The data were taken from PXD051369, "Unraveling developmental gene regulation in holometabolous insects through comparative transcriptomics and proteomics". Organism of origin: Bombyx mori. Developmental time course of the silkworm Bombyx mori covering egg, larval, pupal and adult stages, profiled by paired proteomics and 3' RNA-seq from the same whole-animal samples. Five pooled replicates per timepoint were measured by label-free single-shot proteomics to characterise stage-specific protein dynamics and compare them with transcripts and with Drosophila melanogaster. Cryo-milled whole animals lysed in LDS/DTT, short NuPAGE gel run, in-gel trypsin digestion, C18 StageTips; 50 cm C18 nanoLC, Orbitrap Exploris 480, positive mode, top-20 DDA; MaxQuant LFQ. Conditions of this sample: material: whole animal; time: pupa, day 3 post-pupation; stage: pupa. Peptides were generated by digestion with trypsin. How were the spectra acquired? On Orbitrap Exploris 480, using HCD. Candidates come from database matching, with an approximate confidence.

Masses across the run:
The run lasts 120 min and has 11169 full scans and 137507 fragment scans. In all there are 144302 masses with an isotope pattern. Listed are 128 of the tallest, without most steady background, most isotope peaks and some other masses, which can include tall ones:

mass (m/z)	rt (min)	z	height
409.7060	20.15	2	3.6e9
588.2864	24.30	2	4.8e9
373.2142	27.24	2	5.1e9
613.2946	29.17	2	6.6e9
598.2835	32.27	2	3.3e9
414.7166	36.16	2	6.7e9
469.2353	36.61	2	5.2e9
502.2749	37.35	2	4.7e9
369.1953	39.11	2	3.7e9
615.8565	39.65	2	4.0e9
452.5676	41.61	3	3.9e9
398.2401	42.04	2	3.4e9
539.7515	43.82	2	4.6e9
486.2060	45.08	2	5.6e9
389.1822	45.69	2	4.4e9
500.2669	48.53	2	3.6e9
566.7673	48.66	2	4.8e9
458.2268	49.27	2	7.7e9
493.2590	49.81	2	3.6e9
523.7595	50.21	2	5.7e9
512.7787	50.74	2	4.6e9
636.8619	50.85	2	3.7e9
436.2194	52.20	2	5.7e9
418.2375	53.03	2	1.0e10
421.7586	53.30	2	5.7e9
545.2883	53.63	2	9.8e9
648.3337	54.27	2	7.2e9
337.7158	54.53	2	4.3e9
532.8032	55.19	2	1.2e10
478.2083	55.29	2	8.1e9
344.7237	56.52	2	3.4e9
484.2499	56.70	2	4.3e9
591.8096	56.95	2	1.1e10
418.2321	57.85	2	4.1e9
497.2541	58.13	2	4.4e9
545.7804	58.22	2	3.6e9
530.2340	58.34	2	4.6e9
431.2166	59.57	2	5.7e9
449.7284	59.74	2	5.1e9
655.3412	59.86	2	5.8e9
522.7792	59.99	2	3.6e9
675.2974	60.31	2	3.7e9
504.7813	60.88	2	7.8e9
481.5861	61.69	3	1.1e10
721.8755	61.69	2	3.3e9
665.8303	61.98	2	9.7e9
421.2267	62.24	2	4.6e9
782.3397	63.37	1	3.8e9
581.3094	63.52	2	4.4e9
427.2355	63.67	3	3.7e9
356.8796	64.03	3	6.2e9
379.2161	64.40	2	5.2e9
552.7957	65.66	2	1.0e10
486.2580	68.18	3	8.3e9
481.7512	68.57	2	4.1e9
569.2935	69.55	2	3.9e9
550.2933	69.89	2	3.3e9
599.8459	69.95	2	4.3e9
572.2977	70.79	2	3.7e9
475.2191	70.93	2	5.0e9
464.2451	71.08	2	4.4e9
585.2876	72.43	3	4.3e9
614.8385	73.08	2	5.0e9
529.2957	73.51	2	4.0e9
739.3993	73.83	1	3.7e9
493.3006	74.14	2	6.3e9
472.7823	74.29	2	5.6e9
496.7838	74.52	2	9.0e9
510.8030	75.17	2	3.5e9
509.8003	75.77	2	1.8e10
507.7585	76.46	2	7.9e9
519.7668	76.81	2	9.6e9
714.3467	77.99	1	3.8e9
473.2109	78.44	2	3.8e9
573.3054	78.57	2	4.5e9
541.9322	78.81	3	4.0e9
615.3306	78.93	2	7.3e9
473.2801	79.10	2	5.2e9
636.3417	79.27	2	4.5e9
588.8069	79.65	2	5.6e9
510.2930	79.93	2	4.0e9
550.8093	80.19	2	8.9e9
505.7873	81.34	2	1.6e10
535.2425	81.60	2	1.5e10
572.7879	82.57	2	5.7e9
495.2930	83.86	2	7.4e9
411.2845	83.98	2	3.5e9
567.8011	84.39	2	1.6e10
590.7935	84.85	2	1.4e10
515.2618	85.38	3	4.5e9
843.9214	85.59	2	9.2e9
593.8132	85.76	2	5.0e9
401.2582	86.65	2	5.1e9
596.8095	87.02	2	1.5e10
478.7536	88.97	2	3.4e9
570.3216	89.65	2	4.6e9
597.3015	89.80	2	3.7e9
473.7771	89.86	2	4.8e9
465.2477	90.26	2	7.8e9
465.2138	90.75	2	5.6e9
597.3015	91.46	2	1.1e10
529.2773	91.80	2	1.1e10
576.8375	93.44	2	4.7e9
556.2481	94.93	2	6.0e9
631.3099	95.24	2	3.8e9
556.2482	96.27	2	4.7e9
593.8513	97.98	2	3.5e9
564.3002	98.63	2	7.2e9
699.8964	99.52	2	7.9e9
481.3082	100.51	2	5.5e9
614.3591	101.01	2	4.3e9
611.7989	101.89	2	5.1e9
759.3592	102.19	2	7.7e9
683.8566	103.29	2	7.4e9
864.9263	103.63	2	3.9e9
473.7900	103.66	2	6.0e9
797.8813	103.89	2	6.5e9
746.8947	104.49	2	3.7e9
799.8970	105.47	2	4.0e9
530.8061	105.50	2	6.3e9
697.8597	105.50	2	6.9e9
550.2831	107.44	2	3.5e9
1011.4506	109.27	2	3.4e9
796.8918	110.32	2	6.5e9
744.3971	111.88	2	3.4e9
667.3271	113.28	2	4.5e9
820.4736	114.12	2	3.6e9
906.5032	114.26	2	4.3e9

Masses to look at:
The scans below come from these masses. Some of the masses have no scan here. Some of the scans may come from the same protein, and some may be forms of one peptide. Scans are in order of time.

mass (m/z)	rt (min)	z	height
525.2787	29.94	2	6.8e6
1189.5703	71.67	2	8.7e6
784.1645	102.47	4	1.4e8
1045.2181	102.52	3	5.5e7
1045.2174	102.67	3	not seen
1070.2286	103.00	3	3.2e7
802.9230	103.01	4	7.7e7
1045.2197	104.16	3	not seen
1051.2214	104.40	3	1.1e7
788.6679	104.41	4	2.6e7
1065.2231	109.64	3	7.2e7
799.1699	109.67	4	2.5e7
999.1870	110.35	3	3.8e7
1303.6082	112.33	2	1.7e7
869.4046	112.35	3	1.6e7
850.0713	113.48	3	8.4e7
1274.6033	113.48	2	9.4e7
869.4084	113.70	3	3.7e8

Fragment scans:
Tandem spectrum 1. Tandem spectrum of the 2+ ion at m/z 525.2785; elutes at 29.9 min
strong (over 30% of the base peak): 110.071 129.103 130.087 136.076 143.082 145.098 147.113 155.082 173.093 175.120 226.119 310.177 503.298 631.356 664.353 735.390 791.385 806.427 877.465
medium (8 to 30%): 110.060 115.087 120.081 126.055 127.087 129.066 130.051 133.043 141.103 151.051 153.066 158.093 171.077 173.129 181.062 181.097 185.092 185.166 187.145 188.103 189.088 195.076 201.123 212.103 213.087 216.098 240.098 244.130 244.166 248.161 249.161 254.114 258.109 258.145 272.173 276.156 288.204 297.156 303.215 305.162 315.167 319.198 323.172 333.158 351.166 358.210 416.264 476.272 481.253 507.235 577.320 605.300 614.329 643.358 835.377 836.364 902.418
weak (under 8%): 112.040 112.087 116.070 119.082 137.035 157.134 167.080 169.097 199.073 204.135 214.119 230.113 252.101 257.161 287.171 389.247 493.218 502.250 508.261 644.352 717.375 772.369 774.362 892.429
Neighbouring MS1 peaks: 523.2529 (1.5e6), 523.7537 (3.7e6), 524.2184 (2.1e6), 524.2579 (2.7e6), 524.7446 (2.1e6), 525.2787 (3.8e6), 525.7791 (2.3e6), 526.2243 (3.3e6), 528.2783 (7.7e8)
Proposed peptides: {"ATAAASTSLEK": "99%"}
Protein: Actin, muscle-type A1 (P07836)
Matched peaks: 147.11 y(1), 276.16 y(2), 476.27 y(4), 577.32 y(5), 664.35 y(6), 735.39 y(7), 806.43 y(8), 877.47 y(9), 173.09 b(2), 244.13 b(3), 315.17 b(4), 129.10 y(1)-H2O, 130.09 y(1)-NH3, 258.15 y(2)-H2O, 717.38 y(7)-H2O, 155.08 b(2)-H2O, 226.12 b(3)-H2O, 297.16 b(4)-H2O, 145.10 a(2), 287.17 a(4), 212.10 AAS-H2O internal, 214.12 AAA internal, 230.11 AAS internal

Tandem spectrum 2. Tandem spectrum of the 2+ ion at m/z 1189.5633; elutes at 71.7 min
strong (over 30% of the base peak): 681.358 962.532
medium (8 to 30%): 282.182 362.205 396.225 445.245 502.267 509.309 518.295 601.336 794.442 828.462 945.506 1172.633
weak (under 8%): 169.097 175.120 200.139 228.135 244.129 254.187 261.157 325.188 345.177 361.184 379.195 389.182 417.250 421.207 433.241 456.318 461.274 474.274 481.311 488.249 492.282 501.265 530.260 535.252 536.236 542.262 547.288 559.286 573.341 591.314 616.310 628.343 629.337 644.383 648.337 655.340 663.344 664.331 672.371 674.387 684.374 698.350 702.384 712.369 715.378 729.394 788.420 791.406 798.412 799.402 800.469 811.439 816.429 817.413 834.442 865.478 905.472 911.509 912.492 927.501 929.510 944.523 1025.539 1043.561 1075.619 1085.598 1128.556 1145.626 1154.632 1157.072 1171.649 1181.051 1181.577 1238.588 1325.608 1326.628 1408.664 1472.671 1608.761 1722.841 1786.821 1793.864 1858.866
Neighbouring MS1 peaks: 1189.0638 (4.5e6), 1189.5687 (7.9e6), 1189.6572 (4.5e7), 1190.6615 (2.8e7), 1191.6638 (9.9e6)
Proposed peptides: {"KDLYANTVM[+15.9949]SGGTTMYPGIADR at M+1": "90%"}
Protein: Actin, muscle-type A1 (P07836)
Matched peaks: 175.12 y(1), 361.18 y(3), 474.27 y(4), 628.34 y(6), 791.41 y(7), 1181.58 y(11), 1238.59 y(12), 1325.61 y(13), 1472.67 y(14), 1786.82 y(17), 244.13 b(2), 591.31 b(5), 905.47 b(8), 1408.66 y(14)-CH4SO, 1793.86 y(18)-CH4SO, 502.27 b(4)-H2O, 1157.07 prec-CH4SO++

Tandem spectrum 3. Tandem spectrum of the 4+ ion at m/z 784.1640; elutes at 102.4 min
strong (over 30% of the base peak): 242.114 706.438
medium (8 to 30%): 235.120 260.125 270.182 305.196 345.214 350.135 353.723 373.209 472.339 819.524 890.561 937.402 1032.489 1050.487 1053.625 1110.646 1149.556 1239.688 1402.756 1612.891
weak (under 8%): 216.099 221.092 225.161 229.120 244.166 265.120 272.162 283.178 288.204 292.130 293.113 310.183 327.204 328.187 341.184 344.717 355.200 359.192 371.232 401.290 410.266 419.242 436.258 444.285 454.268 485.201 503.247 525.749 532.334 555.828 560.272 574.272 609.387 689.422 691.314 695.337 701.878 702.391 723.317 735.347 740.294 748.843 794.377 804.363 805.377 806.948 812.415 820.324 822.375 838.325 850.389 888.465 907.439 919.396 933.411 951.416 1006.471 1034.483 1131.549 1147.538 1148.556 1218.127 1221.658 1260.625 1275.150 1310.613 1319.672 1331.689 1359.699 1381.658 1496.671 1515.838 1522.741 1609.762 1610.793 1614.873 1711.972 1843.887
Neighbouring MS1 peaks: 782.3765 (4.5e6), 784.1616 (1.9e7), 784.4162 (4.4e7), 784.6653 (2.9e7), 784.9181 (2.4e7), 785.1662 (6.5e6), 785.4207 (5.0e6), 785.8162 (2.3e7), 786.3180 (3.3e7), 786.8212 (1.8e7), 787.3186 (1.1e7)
Proposed peptides: {"TTGIVLD[-18.0106]SGDGVSHTVPIYEGYALPHAILR": "20%", "TTGIVLDSGD[-18.0106]GVSHTVPIYEGYALPHAILR": "20%", "TTGIVLDSGDGVSHT[-18.0106]VPIYEGYALPHAILR": "20%", "TTGIVLDS[-18.0106]GDGVSHTVPIYEGYALPHAILR": "10%"}
Protein: Actin, muscle-type A1 (P07836) (or a close relative), if the peptide is right
Matched peaks (best match): 288.20 y(2), 401.29 y(3), 609.39 y(5), 305.20 y(5)++, 706.44 y(6), 353.72 y(6)++, 819.52 y(7), 410.27 y(7)++, 890.56 y(8), 1053.63 y(9), 1110.65 y(10), 555.83 y(10)++, 1239.69 y(11), 1402.76 y(12), 701.88 y(12)++, 1515.84 y(13), 1612.89 y(14), 806.95 y(14)++, 1711.97 y(15), 1275.15 y(24)++, 1331.69 y(25)++, 260.13 b(3), 373.21 b(4), 1218.13 y(23)-NH3++, 242.11 b(3)-H2O, 355.20 b(4)-H2O, 454.27 b(5)-H2O, 345.21 a(4), 221.09 GY internal, 235.12 PH internal, 265.12 YE-CO internal, 270.18 GIV internal, 272.16 TGI internal, 292.13 GYA internal, 293.11 YE internal, 350.14 YEG internal, 371.23 TGIV internal, 419.24 ALPH internal, 560.27 PIYEG internal

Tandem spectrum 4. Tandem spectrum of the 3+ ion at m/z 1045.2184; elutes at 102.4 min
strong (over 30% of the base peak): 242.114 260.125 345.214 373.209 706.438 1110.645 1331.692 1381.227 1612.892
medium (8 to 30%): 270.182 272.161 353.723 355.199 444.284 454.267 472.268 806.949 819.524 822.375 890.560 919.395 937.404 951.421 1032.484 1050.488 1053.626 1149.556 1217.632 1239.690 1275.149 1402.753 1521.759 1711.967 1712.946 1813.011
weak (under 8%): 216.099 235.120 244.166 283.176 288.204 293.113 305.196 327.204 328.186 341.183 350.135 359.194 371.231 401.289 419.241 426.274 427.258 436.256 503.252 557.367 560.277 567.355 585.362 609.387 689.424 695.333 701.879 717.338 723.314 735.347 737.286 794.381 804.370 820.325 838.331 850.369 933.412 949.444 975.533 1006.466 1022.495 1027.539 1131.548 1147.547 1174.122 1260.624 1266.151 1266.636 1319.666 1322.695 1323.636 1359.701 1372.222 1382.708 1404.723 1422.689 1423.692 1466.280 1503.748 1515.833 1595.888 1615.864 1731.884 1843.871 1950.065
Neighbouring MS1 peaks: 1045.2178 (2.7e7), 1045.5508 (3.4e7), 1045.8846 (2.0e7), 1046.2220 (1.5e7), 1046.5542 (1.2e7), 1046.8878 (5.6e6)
Proposed peptides: {"TTGIVLDSGD[-18.0106]GVSHTVPIYEGYALPHAILR": "55%", "TTGIVLDSGDGVS[-18.0106]HTVPIYEGYALPHAILR": "30%"}
Protein: Actin, muscle-type A1 (P07836) (or a close relative)
Matched peaks (best match): 288.20 y(2), 401.29 y(3), 609.39 y(5), 305.20 y(5)++, 706.44 y(6), 353.72 y(6)++, 819.52 y(7), 890.56 y(8), 1053.63 y(9), 1110.65 y(10), 1239.69 y(11), 1402.75 y(12), 701.88 y(12)++, 1515.83 y(13), 1612.89 y(14), 806.95 y(14)++, 1711.97 y(15), 1813.01 y(16), 1950.07 y(17), 975.53 y(17)++, 1174.12 y(22)++, 1217.63 y(23)++, 1275.15 y(24)++, 1331.69 y(25)++, 1381.23 y(26)++, 1466.28 y(28)++, 260.13 b(3), 373.21 b(4), 585.36 b(6), 1422.69 b(15), 1521.76 b(16), 1731.88 b(18), 1266.15 y(24)-H2O++, 1266.64 y(24)-NH3++, 1322.70 y(25)-H2O++, 1372.22 y(26)-H2O++, 242.11 b(3)-H2O, 355.20 b(4)-H2O, 454.27 b(5)-H2O, 567.36 b(6)-H2O, 1503.75 b(16)-H2O, 345.21 a(4), 557.37 a(6), 235.12 PH internal, 270.18 GIV internal, 272.16 TGI internal, 293.11 YE internal, 328.19 VLD internal, 350.14 YEG internal, 371.23 TGIV internal, 419.24 ALPH internal, 503.25 PIYE internal, 560.28 PIYEG internal, 1423.69 b(15) iso1

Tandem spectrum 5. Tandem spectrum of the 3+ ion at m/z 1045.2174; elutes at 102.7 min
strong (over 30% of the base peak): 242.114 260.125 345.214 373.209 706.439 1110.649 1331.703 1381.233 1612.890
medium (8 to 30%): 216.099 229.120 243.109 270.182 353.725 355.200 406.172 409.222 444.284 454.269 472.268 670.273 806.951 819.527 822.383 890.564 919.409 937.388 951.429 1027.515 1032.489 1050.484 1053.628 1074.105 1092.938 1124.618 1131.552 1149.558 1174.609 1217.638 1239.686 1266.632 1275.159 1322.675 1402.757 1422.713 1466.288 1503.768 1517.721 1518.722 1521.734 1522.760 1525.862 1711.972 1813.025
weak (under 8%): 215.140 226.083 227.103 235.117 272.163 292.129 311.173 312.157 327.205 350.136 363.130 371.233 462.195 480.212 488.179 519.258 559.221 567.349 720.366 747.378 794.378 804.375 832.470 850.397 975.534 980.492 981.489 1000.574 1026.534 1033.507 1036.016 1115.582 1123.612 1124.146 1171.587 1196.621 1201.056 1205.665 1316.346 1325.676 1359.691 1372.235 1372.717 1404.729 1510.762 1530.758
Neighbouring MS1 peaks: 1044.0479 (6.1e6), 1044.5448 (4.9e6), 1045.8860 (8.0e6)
Proposed peptides: {"TTGIVLDSGD[-18.0106]GVSHTVPIYEGYALPHAILR": "40%", "TTGIVLDSGDGVS[-18.0106]HTVPIYEGYALPHAILR": "25%", "TTGIVLDS[-18.0106]GDGVSHTVPIYEGYALPHAILR": "20%"}
Protein: Actin, muscle-type A1 (P07836) (or a close relative)
Matched peaks (best match): 706.44 y(6), 353.73 y(6)++, 819.53 y(7), 890.56 y(8), 1053.63 y(9), 1110.65 y(10), 1239.69 y(11), 1402.76 y(12), 1612.89 y(14), 806.95 y(14)++, 1711.97 y(15), 1813.03 y(16), 975.53 y(17)++, 1217.64 y(23)++, 1275.16 y(24)++, 1331.70 y(25)++, 1381.23 y(26)++, 1466.29 y(28)++, 260.13 b(3), 373.21 b(4), 1422.71 b(15), 1521.73 b(16), 345.21 y(6)-NH3++, 1266.63 y(24)-NH3++, 1372.24 y(26)-H2O++, 1372.72 y(26)-NH3++, 242.11 b(3)-H2O, 355.20 b(4)-H2O, 454.27 b(5)-H2O, 567.35 b(6)-H2O, 980.49 b(11)-H2O, 1503.77 b(16)-H2O, 1322.68 b(26)-H2O++, 229.12 LD internal, 270.18 GIV internal, 272.16 TGI internal, 292.13 GYA internal, 350.14 YEG internal, 371.23 TGIV internal

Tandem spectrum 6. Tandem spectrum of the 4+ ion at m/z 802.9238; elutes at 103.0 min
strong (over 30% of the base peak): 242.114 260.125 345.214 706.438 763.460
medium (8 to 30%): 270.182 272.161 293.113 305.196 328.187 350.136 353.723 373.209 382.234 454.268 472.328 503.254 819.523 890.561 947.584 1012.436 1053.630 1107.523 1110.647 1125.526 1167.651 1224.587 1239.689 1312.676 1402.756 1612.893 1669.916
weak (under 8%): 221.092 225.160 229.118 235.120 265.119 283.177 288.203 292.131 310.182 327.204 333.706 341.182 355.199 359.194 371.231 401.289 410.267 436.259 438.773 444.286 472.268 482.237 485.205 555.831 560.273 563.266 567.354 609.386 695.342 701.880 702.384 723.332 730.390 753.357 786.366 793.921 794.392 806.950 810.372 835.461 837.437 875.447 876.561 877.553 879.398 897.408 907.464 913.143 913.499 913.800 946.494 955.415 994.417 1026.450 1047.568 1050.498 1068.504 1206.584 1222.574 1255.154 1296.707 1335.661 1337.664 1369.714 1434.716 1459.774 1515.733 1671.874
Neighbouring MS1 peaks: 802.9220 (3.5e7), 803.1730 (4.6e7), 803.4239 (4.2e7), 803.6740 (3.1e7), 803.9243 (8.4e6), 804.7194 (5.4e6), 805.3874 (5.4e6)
Proposed peptides: {"TTGIVLDSGDGVSH[+57.0215]TVPIYEGYALPHAILR": "65%"}
Protein: Actin, muscle-type A1 (P07836) (or a close relative), if the peptide is right
Matched peaks: 288.20 y(2), 401.29 y(3), 472.33 y(4), 609.39 y(5), 305.20 y(5)++, 706.44 y(6), 353.72 y(6)++, 819.52 y(7), 410.27 y(7)++, 890.56 y(8), 1053.63 y(9), 1110.65 y(10), 555.83 y(10)++, 1239.69 y(11), 1402.76 y(12), 701.88 y(12)++, 1612.89 y(14), 806.95 y(14)++, 1047.57 y(18)++, 1255.15 y(23)++, 1312.68 y(24)++, 875.45 y(24)+++, 913.14 y(25)+++, 260.13 b(3), 373.21 b(4), 345.21 y(6)-NH3++, 242.11 b(3)-H2O, 355.20 b(4)-H2O, 454.27 b(5)-H2O, 567.35 b(6)-H2O, 221.09 GY internal, 229.12 LD internal, 235.12 PH internal, 265.12 YE-CO internal, 270.18 GIV internal, 272.16 TGI internal, 292.13 GYA internal, 293.11 YE internal, 328.19 VLD internal, 350.14 YEG internal, 371.23 TGIV internal, 482.24 VSH[+57.0215]T internal, 503.25 PIYE internal, 560.27 PIYEG internal, 702.38 y(12)++ iso1

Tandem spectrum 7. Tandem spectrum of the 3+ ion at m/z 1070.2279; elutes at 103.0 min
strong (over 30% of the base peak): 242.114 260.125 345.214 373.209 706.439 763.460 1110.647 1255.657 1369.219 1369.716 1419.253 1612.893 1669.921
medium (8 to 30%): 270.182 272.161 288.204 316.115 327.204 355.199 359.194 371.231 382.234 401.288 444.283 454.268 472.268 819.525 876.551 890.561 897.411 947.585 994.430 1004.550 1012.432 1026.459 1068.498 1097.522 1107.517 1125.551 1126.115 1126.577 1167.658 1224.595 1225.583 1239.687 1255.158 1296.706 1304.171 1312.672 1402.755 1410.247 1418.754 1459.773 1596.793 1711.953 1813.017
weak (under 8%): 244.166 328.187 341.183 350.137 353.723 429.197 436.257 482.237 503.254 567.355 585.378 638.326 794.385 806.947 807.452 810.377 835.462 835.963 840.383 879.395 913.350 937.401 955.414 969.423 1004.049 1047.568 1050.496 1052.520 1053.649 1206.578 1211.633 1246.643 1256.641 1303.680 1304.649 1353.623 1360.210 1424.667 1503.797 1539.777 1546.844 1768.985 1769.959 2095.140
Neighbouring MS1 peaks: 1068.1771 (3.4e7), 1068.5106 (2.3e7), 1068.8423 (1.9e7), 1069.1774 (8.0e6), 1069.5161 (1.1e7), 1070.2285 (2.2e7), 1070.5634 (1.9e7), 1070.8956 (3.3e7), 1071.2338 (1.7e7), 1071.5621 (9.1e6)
Proposed peptides: {"TTGIVLDSGDGVSH[+57.0215]TVPIYEGYALPHAILR": "75%"}
Protein: Actin, muscle-type A1 (P07836) (or a close relative), if the peptide is right
Matched peaks: 288.20 y(2), 401.29 y(3), 706.44 y(6), 353.72 y(6)++, 819.53 y(7), 890.56 y(8), 1110.65 y(10), 1239.69 y(11), 1402.76 y(12), 1612.89 y(14), 806.95 y(14)++, 1711.95 y(15), 1813.02 y(16), 1004.05 y(17)++, 1047.57 y(18)++, 1211.63 y(22)++, 1255.16 y(23)++, 1312.67 y(24)++, 1369.22 y(25)++, 1418.75 y(26)++, 1503.80 y(28)++, 260.13 b(3), 373.21 b(4), 1596.79 b(16), 345.21 y(6)-NH3++, 1246.64 y(23)-NH3++, 1360.21 y(25)-H2O++, 242.11 b(3)-H2O, 355.20 b(4)-H2O, 454.27 b(5)-H2O, 567.36 b(6)-H2O, 270.18 GIV internal, 272.16 TGI internal, 328.19 VLD internal, 350.14 YEG internal, 371.23 TGIV internal, 482.24 VSH[+57.0215]T internal, 503.25 PIYE internal, 807.45 y(14)++ iso1, 1004.55 y(17)++ iso1, 1255.66 y(23)++ iso1, 1369.72 y(25)++ iso1, 1419.25 y(26)++ iso1

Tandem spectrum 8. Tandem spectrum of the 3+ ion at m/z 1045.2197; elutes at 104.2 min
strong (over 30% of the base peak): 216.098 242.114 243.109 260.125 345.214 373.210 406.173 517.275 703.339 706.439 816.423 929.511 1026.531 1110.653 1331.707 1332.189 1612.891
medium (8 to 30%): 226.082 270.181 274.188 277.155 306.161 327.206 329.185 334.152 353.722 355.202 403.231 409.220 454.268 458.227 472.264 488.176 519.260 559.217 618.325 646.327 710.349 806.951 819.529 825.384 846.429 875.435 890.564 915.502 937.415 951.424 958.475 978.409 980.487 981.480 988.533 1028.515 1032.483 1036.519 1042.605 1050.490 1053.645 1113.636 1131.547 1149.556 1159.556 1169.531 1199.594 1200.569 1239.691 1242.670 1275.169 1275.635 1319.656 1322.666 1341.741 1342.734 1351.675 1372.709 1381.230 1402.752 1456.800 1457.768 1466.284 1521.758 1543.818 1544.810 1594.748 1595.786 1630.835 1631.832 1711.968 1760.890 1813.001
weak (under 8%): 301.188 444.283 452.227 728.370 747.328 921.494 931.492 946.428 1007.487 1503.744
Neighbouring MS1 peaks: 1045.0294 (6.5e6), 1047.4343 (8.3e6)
Proposed peptides: {"TTGIVLD[-18.0106]SGDGVSHTVPIYEGYALPHAILR": "15%", "TTGIVLDSGD[-18.0106]GVSHTVPIYEGYALPHAILR": "15%", "TTGIVLDS[-18.0106]GDGVSHTVPIYEGYALPHAILR": "5%"}
Protein: Actin, muscle-type A1 (P07836) (or a close relative), if the peptide is right
Matched peaks (best match): 706.44 y(6), 353.72 y(6)++, 819.53 y(7), 890.56 y(8), 1110.65 y(10), 1239.69 y(11), 1402.75 y(12), 1612.89 y(14), 806.95 y(14)++, 1711.97 y(15), 1813.00 y(16), 1275.17 y(24)++, 1331.71 y(25)++, 1381.23 y(26)++, 1466.28 y(28)++, 260.13 b(3), 373.21 b(4), 1521.76 b(16), 345.21 y(6)-NH3++, 1372.71 y(26)-NH3++, 1457.77 y(28)-NH3++, 242.11 b(3)-H2O, 355.20 b(4)-H2O, 454.27 b(5)-H2O, 980.49 b(11)-H2O, 1503.74 b(16)-H2O, 1322.67 b(26)-H2O++, 270.18 GIV internal

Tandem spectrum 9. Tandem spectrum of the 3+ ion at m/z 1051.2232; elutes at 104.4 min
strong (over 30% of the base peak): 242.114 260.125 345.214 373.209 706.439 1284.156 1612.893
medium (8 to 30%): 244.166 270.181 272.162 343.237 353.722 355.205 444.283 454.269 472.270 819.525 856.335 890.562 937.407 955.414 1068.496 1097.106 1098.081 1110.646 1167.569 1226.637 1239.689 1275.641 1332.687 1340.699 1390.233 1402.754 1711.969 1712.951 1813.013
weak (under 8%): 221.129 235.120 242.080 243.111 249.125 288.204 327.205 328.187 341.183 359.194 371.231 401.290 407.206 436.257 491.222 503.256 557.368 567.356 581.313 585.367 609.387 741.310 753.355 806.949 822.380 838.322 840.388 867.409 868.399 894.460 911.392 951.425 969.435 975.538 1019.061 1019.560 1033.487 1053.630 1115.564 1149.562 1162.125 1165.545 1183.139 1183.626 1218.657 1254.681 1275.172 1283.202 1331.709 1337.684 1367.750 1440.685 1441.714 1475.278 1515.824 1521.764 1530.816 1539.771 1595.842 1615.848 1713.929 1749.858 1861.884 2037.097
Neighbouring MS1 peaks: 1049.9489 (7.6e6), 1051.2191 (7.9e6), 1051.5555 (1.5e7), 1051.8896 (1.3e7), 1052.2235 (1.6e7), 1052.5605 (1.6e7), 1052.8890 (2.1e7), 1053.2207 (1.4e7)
Proposed peptides: {"TTGIVLDSGDGVSHTVPIYEGYALPHAILR": "99%"}
Protein: Actin, muscle-type A1 (P07836) (or a close relative)
Matched peaks: 288.20 y(2), 401.29 y(3), 609.39 y(5), 706.44 y(6), 353.72 y(6)++, 819.53 y(7), 890.56 y(8), 1053.63 y(9), 1110.65 y(10), 1239.69 y(11), 1402.75 y(12), 1515.82 y(13), 1612.89 y(14), 806.95 y(14)++, 1711.97 y(15), 1813.01 y(16), 975.54 y(17)++, 2037.10 y(18), 1019.06 y(18)++, 1097.11 y(20)++, 1226.64 y(23)++, 1284.16 y(24)++, 1340.70 y(25)++, 1390.23 y(26)++, 1475.28 y(28)++, 260.13 b(3), 373.21 b(4), 585.37 b(6), 1115.56 b(12), 1539.77 b(16), 345.21 y(6)-NH3++, 1275.64 y(24)-NH3++, 242.11 b(3)-H2O, 454.27 b(5)-H2O, 567.36 b(6)-H2O, 1521.76 b(16)-H2O, 557.37 a(6), 235.12 PH internal, 270.18 GIV internal, 272.16 TGI internal, 328.19 VLD internal, 371.23 TGIV internal, 503.26 PIYE internal, 1019.56 y(18)++ iso1

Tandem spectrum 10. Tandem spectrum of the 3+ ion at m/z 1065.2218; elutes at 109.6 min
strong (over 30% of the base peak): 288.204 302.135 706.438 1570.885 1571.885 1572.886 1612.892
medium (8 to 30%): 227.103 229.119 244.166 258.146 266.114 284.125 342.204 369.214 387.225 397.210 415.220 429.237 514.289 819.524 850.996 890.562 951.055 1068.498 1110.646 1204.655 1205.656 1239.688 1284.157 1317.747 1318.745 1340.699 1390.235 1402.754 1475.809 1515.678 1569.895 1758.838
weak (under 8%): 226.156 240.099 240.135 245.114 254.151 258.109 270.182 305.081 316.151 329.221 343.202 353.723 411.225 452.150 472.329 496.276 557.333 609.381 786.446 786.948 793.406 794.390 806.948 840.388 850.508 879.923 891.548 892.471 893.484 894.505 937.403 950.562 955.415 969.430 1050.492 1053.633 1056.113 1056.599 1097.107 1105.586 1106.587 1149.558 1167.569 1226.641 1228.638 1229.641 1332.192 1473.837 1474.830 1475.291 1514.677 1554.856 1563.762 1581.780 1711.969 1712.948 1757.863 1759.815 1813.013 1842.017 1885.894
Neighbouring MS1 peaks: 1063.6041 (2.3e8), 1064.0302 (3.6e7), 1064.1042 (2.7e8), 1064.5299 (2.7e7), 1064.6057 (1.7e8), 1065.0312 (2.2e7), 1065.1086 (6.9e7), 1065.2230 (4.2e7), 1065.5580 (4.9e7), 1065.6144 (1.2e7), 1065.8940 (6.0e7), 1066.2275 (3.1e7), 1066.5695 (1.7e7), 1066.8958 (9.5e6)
Against scan 9, this peptide measures about 42.00 Da heavier. Recurring here: that scan's y(15), y(16), y(20)++, y(23)++, y(24)++, y(25)++, y(26)++ and y(28)++. Moved by the same mass: scan 9's b(16) to 1581.78.
Proposed peptides: {"[+42.0106]-TTGIVLDSGDGVSHTVPIYEGYALPHAILR": "70%"}
Protein: Actin, muscle-type A1 (P07836) (or a close relative), if the peptide is right
Matched peaks: 288.20 y(2), 472.33 y(4), 609.38 y(5), 706.44 y(6), 353.72 y(6)++, 819.52 y(7), 890.56 y(8), 1053.63 y(9), 1110.65 y(10), 1239.69 y(11), 1402.75 y(12), 1612.89 y(14), 806.95 y(14)++, 1711.97 y(15), 1813.01 y(16), 1097.11 y(20)++, 1226.64 y(23)++, 1284.16 y(24)++, 1340.70 y(25)++, 1390.24 y(26)++, 1475.29 y(28)++, 245.11 b(2), 302.14 b(3), 415.22 b(4), 514.29 b(5), 1581.78 b(16), 1332.19 y(25)-NH3++, 227.10 b(2)-H2O, 284.13 b(3)-H2O, 397.21 b(4)-H2O, 496.28 b(5)-H2O, 1563.76 b(16)-H2O, 387.23 a(4), 270.18 GIV internal, 316.15 LDS internal

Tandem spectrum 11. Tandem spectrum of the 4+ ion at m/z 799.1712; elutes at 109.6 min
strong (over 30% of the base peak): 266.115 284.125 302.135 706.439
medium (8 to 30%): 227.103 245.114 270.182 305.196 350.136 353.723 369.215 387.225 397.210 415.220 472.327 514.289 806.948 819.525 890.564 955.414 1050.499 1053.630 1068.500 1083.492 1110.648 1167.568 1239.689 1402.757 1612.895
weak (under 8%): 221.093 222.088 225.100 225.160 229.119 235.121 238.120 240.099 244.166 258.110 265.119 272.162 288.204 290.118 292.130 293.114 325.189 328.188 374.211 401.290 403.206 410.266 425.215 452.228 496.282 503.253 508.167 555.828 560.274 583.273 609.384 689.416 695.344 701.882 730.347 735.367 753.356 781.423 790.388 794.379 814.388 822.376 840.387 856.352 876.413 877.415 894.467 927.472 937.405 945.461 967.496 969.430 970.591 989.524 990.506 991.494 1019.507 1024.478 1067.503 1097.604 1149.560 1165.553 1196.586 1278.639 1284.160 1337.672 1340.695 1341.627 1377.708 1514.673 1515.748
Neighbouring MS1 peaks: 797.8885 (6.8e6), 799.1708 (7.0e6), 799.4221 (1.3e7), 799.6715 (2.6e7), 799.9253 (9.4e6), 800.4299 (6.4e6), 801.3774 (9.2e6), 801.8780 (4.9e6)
Compared with scan 9, the neutral mass is about 42.01 Da heavier. Recurring here: that scan's y(9), y(10), y(11), y(12), y(14), y(14)++, y(24)++ and y(25)++. Moved by the same mass: that scan's b(3) to 302.14, b(4) to 415.22.
Proposed peptides: {"[+42.0106]-TTGIVLDSGDGVSHTVPIYEGYALPHAILR": "85%"}
Protein: Actin, muscle-type A1 (P07836) (or a close relative)
Matched peaks: 288.20 y(2), 401.29 y(3), 472.33 y(4), 609.38 y(5), 305.20 y(5)++, 706.44 y(6), 353.72 y(6)++, 819.53 y(7), 410.27 y(7)++, 890.56 y(8), 1053.63 y(9), 1110.65 y(10), 555.83 y(10)++, 1239.69 y(11), 1402.76 y(12), 701.88 y(12)++, 1612.90 y(14), 806.95 y(14)++, 1284.16 y(24)++, 1340.70 y(25)++, 245.11 b(2), 302.14 b(3), 415.22 b(4), 514.29 b(5), 689.42 y(6)-NH3, 227.10 b(2)-H2O, 284.13 b(3)-H2O, 397.21 b(4)-H2O, 496.28 b(5)-H2O, 387.23 a(4), 221.09 GY internal, 225.10 SH internal, 229.12 LD internal, 235.12 PH internal, 265.12 YE-CO internal, 270.18 GIV internal, 272.16 TGI internal, 292.13 GYA internal, 293.11 YE internal, 328.19 VLD internal, 350.14 YEG internal, 374.21 PIY internal, 425.22 VSHT internal, 503.25 PIYE internal, 560.27 PIYEG internal

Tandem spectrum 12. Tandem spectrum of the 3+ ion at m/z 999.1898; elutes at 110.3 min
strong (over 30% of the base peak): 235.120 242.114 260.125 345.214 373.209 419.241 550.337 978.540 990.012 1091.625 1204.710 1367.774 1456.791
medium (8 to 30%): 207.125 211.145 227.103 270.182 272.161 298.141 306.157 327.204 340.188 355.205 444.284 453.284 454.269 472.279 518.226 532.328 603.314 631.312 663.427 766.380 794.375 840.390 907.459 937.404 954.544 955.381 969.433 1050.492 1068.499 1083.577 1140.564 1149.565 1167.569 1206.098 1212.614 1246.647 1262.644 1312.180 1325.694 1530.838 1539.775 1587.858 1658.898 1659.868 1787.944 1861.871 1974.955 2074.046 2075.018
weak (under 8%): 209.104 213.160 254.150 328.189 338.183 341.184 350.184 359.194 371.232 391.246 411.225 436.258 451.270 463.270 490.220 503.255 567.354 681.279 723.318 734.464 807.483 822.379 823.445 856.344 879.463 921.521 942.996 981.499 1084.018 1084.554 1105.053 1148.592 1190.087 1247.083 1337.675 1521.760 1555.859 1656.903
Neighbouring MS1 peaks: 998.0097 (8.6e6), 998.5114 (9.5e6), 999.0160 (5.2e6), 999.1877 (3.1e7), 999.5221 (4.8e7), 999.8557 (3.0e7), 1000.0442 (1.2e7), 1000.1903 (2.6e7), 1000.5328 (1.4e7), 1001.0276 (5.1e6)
Compared with scan 9, the neutral mass is about 156.10 Da lighter. Shared peaks include that scan's b(3), b(4) and b(16). Shifted by that mass: scan 9's y(5) to 453.28 (y(4) here), y(6) to 550.34 (y(5) here), y(7) to 663.43 (y(6) here), y(8) to 734.46 (y(7) here), y(10) to 954.54 (y(9) here).
Proposed peptides: {"TTGIVLDSGDGVSHTVPIYEGYALPHAIL": "99%"}
Protein: Actin, muscle-type A1 (P07836) (or a close relative)
Matched peaks: 453.28 y(4), 550.34 y(5), 663.43 y(6), 734.46 y(7), 954.54 y(9), 1083.58 y(10), 1246.65 y(11), 1456.79 y(13), 1555.86 y(14), 1656.90 y(15), 1148.59 y(22)++, 1206.10 y(23)++, 1262.64 y(24)++, 1312.18 y(25)++, 260.13 b(3), 373.21 b(4), 472.28 b(5), 1539.78 b(16), 242.11 b(3)-H2O, 454.27 b(5)-H2O, 567.35 b(6)-H2O, 1521.76 b(16)-H2O, 345.21 a(4), 444.28 a(5), 254.15 TGI-H2O internal, 270.18 GIV internal, 272.16 TGI internal, 306.16 PHA internal, 328.19 VLD internal, 338.18 HTV internal, 371.23 TGIV internal, 419.24 ALPH internal, 503.26 PIYE internal

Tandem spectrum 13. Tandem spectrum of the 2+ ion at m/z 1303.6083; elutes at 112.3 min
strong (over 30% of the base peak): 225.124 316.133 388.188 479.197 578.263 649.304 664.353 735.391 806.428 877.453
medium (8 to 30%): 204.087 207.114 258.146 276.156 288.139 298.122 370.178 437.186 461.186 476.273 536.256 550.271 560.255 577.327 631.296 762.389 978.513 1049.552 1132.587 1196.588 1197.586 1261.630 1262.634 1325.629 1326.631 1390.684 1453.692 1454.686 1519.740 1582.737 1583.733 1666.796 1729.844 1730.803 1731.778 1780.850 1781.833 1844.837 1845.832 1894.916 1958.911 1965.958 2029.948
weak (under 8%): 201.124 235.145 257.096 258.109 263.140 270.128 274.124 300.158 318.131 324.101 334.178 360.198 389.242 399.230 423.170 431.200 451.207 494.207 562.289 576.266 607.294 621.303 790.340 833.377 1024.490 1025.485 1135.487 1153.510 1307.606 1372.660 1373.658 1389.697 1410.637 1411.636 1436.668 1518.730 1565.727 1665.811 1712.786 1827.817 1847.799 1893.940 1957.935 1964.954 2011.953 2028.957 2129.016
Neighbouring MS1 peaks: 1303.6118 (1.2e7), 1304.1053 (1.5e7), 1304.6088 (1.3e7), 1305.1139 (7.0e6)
Compared with scan 1, this peptide measures about 1556.66 Da heavier. Shared peaks include that scan's y(2), y(4), y(5), y(6), y(7) and y(8).
Proposed peptides: {"[+42.0106]-LC[+57.0215]YVALDFEQEM[+15.9949]ATAAASTSLEK": "90%"}
Protein: Actin, muscle-type A1 (P07836)
Matched peaks: 276.16 y(2), 389.24 y(3), 476.27 y(4), 577.33 y(5), 664.35 y(6), 735.39 y(7), 806.43 y(8), 978.51 y(10), 1049.55 y(11), 1196.59 y(12), 1325.63 y(13), 1453.69 y(14), 1582.74 y(15), 1844.84 y(17), 2028.96 y(19), 316.13 b(2), 479.20 b(3), 578.26 b(4), 649.30 b(5), 762.39 b(6), 1024.49 b(8), 1410.64 b(11), 258.15 y(2)-H2O, 1132.59 y(12)-CH4SO, 1261.63 y(13)-CH4SO, 1307.61 y(13)-H2O, 1389.70 y(14)-CH4SO, 1436.67 y(14)-NH3, 1518.73 y(15)-CH4SO, 1665.81 y(16)-CH4SO, 1712.79 y(16)-NH3, 1827.82 y(17)-NH3, 1964.95 y(19)-CH4SO, 298.12 b(2)-H2O, 461.19 b(3)-H2O, 560.26 b(4)-H2O, 631.30 b(5)-H2O, 288.14 a(2), 451.21 a(3), 550.27 a(4), 201.12 SL internal, 235.15 YV-CO internal, 258.11 EQ internal, 263.14 YV internal, 300.16 ALD internal, 324.10 C[+57.0215]Y internal, 334.18 YVA internal, 423.17 C[+57.0215]YV internal, 494.21 C[+57.0215]YVA internal, 1025.49 b(8) iso1, 1197.59 y(12) iso1, 1262.63 y(13)-CH4SO iso1, 1326.63 y(13) iso1, 1411.64 b(11) iso1, 1454.69 y(14) iso1, 1519.74 y(15)-CH4SO iso1, 1583.73 y(15) iso1

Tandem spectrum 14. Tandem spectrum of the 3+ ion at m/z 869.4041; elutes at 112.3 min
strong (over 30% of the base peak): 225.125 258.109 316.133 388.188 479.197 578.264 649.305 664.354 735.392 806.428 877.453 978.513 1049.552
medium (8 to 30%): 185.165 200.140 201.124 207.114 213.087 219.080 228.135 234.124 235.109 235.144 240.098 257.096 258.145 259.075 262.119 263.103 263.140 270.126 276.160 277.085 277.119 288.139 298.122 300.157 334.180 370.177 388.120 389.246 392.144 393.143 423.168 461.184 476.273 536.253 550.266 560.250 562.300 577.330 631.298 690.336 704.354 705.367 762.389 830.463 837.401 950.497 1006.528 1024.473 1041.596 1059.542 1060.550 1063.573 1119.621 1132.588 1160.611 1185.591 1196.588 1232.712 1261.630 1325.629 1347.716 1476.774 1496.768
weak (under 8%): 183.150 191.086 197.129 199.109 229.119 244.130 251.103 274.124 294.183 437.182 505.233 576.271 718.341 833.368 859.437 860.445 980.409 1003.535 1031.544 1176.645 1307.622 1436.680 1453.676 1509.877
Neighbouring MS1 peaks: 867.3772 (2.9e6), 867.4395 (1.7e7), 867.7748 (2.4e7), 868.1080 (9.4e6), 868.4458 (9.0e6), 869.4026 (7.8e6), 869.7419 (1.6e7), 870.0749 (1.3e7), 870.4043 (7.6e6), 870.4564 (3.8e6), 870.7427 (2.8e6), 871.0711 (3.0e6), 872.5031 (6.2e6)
Same neutral mass as scan 13, at another charge and at about the same time. The peaks in common include scan 13's y(6), y(7), y(8), y(10), y(11), y(12), y(13) and y(14).
Proposed peptides: {"[+42.0106]-LC[+57.0215]YVALDFEQEM[+15.9949]ATAAASTSLEK": "85%"}
Protein: Actin, muscle-type A1 (P07836)
Matched peaks: 476.27 y(4), 664.35 y(6), 735.39 y(7), 806.43 y(8), 978.51 y(10), 1049.55 y(11), 1196.59 y(12), 1325.63 y(13), 1453.68 y(14), 316.13 b(2), 479.20 b(3), 578.26 b(4), 649.31 b(5), 762.39 b(6), 258.15 y(2)-H2O, 860.45 y(9)-NH3, 1031.54 y(11)-H2O, 1132.59 y(12)-CH4SO, 1261.63 y(13)-CH4SO, 1307.62 y(13)-H2O, 718.34 y(14)-H2O++, 298.12 b(2)-H2O, 461.18 b(3)-H2O, 631.30 b(5)-H2O, 288.14 a(2), 191.09 M[+15.9949]A-CO internal, 201.12 SL internal, 219.08 M[+15.9949]A internal, 229.12 LD internal, 235.11 DF-CO internal, 235.14 YV-CO internal, 240.10 EQ-H2O internal, 244.13 ATA internal, 258.11 EQ internal, 259.08 EM[+15.9949]-H2O internal, 263.10 DF internal, 263.14 YV internal, 277.09 EM[+15.9949] internal, 277.12 FE internal, 300.16 ALD internal, 392.14 DFE internal, 423.17 C[+57.0215]YV internal, 505.23 LDFE internal

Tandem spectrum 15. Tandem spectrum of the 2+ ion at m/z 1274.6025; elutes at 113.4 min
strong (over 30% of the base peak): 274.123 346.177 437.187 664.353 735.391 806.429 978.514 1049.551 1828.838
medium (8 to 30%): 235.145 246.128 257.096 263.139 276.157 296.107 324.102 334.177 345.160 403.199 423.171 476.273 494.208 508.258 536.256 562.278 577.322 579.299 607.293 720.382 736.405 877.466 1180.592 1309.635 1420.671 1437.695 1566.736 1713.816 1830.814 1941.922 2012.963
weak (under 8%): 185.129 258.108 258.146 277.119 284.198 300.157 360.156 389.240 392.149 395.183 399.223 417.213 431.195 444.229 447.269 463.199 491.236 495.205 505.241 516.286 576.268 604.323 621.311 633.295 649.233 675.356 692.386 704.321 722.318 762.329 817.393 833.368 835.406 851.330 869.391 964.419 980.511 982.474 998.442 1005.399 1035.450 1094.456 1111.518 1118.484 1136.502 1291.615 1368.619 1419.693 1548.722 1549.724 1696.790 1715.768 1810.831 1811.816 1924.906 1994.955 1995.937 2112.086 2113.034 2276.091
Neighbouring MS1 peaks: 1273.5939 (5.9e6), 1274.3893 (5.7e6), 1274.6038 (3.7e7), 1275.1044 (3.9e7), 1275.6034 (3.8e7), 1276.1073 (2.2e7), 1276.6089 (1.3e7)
Against scan 1, the neutral mass is about 1498.65 Da heavier. Shared peaks include scan 1's y(2), y(4), y(5), y(6), y(7), y(8) and y(9).
Proposed peptides: {"LC[+57.0215]YVALDFEQEMATAAASTSLEK": "99%"}
Protein: Actin, muscle-type A1 (P07836)
Matched peaks: 276.16 y(2), 389.24 y(3), 476.27 y(4), 577.32 y(5), 664.35 y(6), 735.39 y(7), 806.43 y(8), 877.47 y(9), 978.51 y(10), 1049.55 y(11), 1180.59 y(12), 1309.64 y(13), 1437.70 y(14), 1566.74 y(15), 1713.82 y(16), 1828.84 y(17), 1941.92 y(18), 2012.96 y(19), 274.12 b(2), 437.19 b(3), 536.26 b(4), 607.29 b(5), 720.38 b(6), 835.41 b(7), 982.47 b(8), 1111.52 b(9), 1368.62 b(11), 258.15 y(2)-H2O, 1291.62 y(13)-H2O, 1419.69 y(14)-H2O, 1420.67 y(14)-NH3, 1548.72 y(15)-H2O, 1549.72 y(15)-NH3, 1696.79 y(16)-NH3, 1810.83 y(17)-H2O, 1811.82 y(17)-NH3, 1924.91 y(18)-NH3, 1994.96 y(19)-H2O, 1995.94 y(19)-NH3, 817.39 b(7)-H2O, 246.13 a(2), 508.26 a(4), 579.30 a(5), 692.39 a(6), 185.13 AL internal, 235.15 YV-CO internal, 258.11 EQ internal, 263.14 YV internal, 277.12 FE internal, 284.20 VAL internal, 296.11 C[+57.0215]Y-CO internal, 300.16 ALD internal, 324.10 C[+57.0215]Y internal, 334.18 YVA internal, 392.15 DFE internal, 399.22 VALD internal, 423.17 C[+57.0215]YV internal, 494.21 C[+57.0215]YVA internal

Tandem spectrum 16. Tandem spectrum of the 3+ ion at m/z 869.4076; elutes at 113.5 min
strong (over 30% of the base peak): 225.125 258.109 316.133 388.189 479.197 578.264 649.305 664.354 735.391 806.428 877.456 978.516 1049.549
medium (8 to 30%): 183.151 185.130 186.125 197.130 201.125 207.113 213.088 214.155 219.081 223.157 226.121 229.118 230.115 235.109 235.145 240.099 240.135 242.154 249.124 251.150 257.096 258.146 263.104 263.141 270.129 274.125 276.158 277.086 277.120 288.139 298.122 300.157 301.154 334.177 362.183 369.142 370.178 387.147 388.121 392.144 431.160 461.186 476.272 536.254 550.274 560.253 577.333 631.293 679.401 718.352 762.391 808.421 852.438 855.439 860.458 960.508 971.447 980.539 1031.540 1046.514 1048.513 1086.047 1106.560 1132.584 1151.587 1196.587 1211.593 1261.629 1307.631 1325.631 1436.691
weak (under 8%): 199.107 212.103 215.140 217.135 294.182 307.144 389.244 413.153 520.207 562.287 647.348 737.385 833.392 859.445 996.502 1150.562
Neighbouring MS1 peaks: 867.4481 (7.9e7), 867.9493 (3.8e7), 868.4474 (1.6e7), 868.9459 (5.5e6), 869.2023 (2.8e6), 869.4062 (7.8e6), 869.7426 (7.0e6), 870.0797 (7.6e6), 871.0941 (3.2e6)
Same neutral mass as scan 13, in a different charge state. Shared peaks include scan 13's y(4), y(6), y(7), y(8), y(10), y(11), y(12) and y(13).
Proposed peptides: {"[+42.0106]-LC[+57.0215]YVALDFEQEM[+15.9949]ATAAASTSLEK": "90%"}
Protein: Actin, muscle-type A1 (P07836)
Matched peaks: 276.16 y(2), 389.24 y(3), 476.27 y(4), 664.35 y(6), 735.39 y(7), 806.43 y(8), 877.46 y(9), 978.52 y(10), 1049.55 y(11), 1196.59 y(12), 1325.63 y(13), 316.13 b(2), 479.20 b(3), 578.26 b(4), 649.31 b(5), 762.39 b(6), 258.15 y(2)-H2O, 859.45 y(9)-H2O, 960.51 y(10)-H2O, 1031.54 y(11)-H2O, 1132.58 y(12)-CH4SO, 1261.63 y(13)-CH4SO, 1307.63 y(13)-H2O, 298.12 b(2)-H2O, 461.19 b(3)-H2O, 560.25 b(4)-H2O, 631.29 b(5)-H2O, 288.14 a(2), 550.27 a(4), 185.13 AL internal, 201.13 SL internal, 212.10 AAS-H2O internal, 219.08 M[+15.9949]A internal, 229.12 LD internal, 230.12 AAS internal, 235.11 DF-CO internal, 235.15 YV-CO internal, 240.10 EQ-H2O internal, 249.12 FE-CO internal, 258.11 EQ internal, 263.10 DF internal, 263.14 YV internal, 277.09 EM[+15.9949] internal, 277.12 FE internal, 300.16 ALD internal, 301.15 AAAS internal, 334.18 YVA internal, 392.14 DFE internal, 520.21 DFEQ internal

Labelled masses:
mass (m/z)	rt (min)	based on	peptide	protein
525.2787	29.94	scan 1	ATAAASTSLEK	Actin, muscle-type A1 (P07836)
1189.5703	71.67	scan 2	KDLYANTVM[+15.9949]SGGTTMYPGIADR at M+1	Actin, muscle-type A1 (P07836)
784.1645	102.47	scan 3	TTGIVLD[-18.0106]SGDGVSHTVPIYEGYALPHAILR (only a guess)	Actin, muscle-type A1 (P07836) (or a close relative), if the peptide is right
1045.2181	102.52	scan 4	TTGIVLDSGD[-18.0106]GVSHTVPIYEGYALPHAILR (site uncertain)	Actin, muscle-type A1 (P07836) (or a close relative)
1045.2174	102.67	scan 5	TTGIVLDSGD[-18.0106]GVSHTVPIYEGYALPHAILR (site uncertain)	Actin, muscle-type A1 (P07836) (or a close relative)
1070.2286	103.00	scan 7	TTGIVLDSGDGVSH[+57.0215]TVPIYEGYALPHAILR (uncertain)	Actin, muscle-type A1 (P07836) (or a close relative), if the peptide is right
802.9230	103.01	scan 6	TTGIVLDSGDGVSH[+57.0215]TVPIYEGYALPHAILR (uncertain)	Actin, muscle-type A1 (P07836) (or a close relative), if the peptide is right
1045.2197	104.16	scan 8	TTGIVLD[-18.0106]SGDGVSHTVPIYEGYALPHAILR (only a guess)	Actin, muscle-type A1 (P07836) (or a close relative), if the peptide is right
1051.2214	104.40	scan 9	TTGIVLDSGDGVSHTVPIYEGYALPHAILR	Actin, muscle-type A1 (P07836) (or a close relative)
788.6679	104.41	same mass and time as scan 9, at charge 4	TTGIVLDSGDGVSHTVPIYEGYALPHAILR	Actin, muscle-type A1 (P07836) (or a close relative)
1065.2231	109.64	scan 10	[+42.0106]-TTGIVLDSGDGVSHTVPIYEGYALPHAILR (uncertain)	Actin, muscle-type A1 (P07836) (or a close relative), if the peptide is right
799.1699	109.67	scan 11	[+42.0106]-TTGIVLDSGDGVSHTVPIYEGYALPHAILR	Actin, muscle-type A1 (P07836) (or a close relative)
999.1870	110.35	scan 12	TTGIVLDSGDGVSHTVPIYEGYALPHAIL	Actin, muscle-type A1 (P07836) (or a close relative)
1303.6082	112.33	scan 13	[+42.0106]-LC[+57.0215]YVALDFEQEM[+15.9949]ATAAASTSLEK	Actin, muscle-type A1 (P07836)
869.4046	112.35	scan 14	[+42.0106]-LC[+57.0215]YVALDFEQEM[+15.9949]ATAAASTSLEK	Actin, muscle-type A1 (P07836)
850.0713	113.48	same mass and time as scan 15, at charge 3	LC[+57.0215]YVALDFEQEMATAAASTSLEK	Actin, muscle-type A1 (P07836)
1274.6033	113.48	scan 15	LC[+57.0215]YVALDFEQEMATAAASTSLEK	Actin, muscle-type A1 (P07836)
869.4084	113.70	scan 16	[+42.0106]-LC[+57.0215]YVALDFEQEM[+15.9949]ATAAASTSLEK	Actin, muscle-type A1 (P07836)

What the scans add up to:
- Scans 1, 2, 4, 5, 9, 11, 12, 13, 14, 15 and 16: 5 peptides of Actin, muscle-type A1 (P07836). These scans cover residues 149-178, 217-239 and 292-313 of its 376 residues. 2 of the peptides could also come from a close relative. Scans 3, 6, 7, 8 and 10 may belong here too.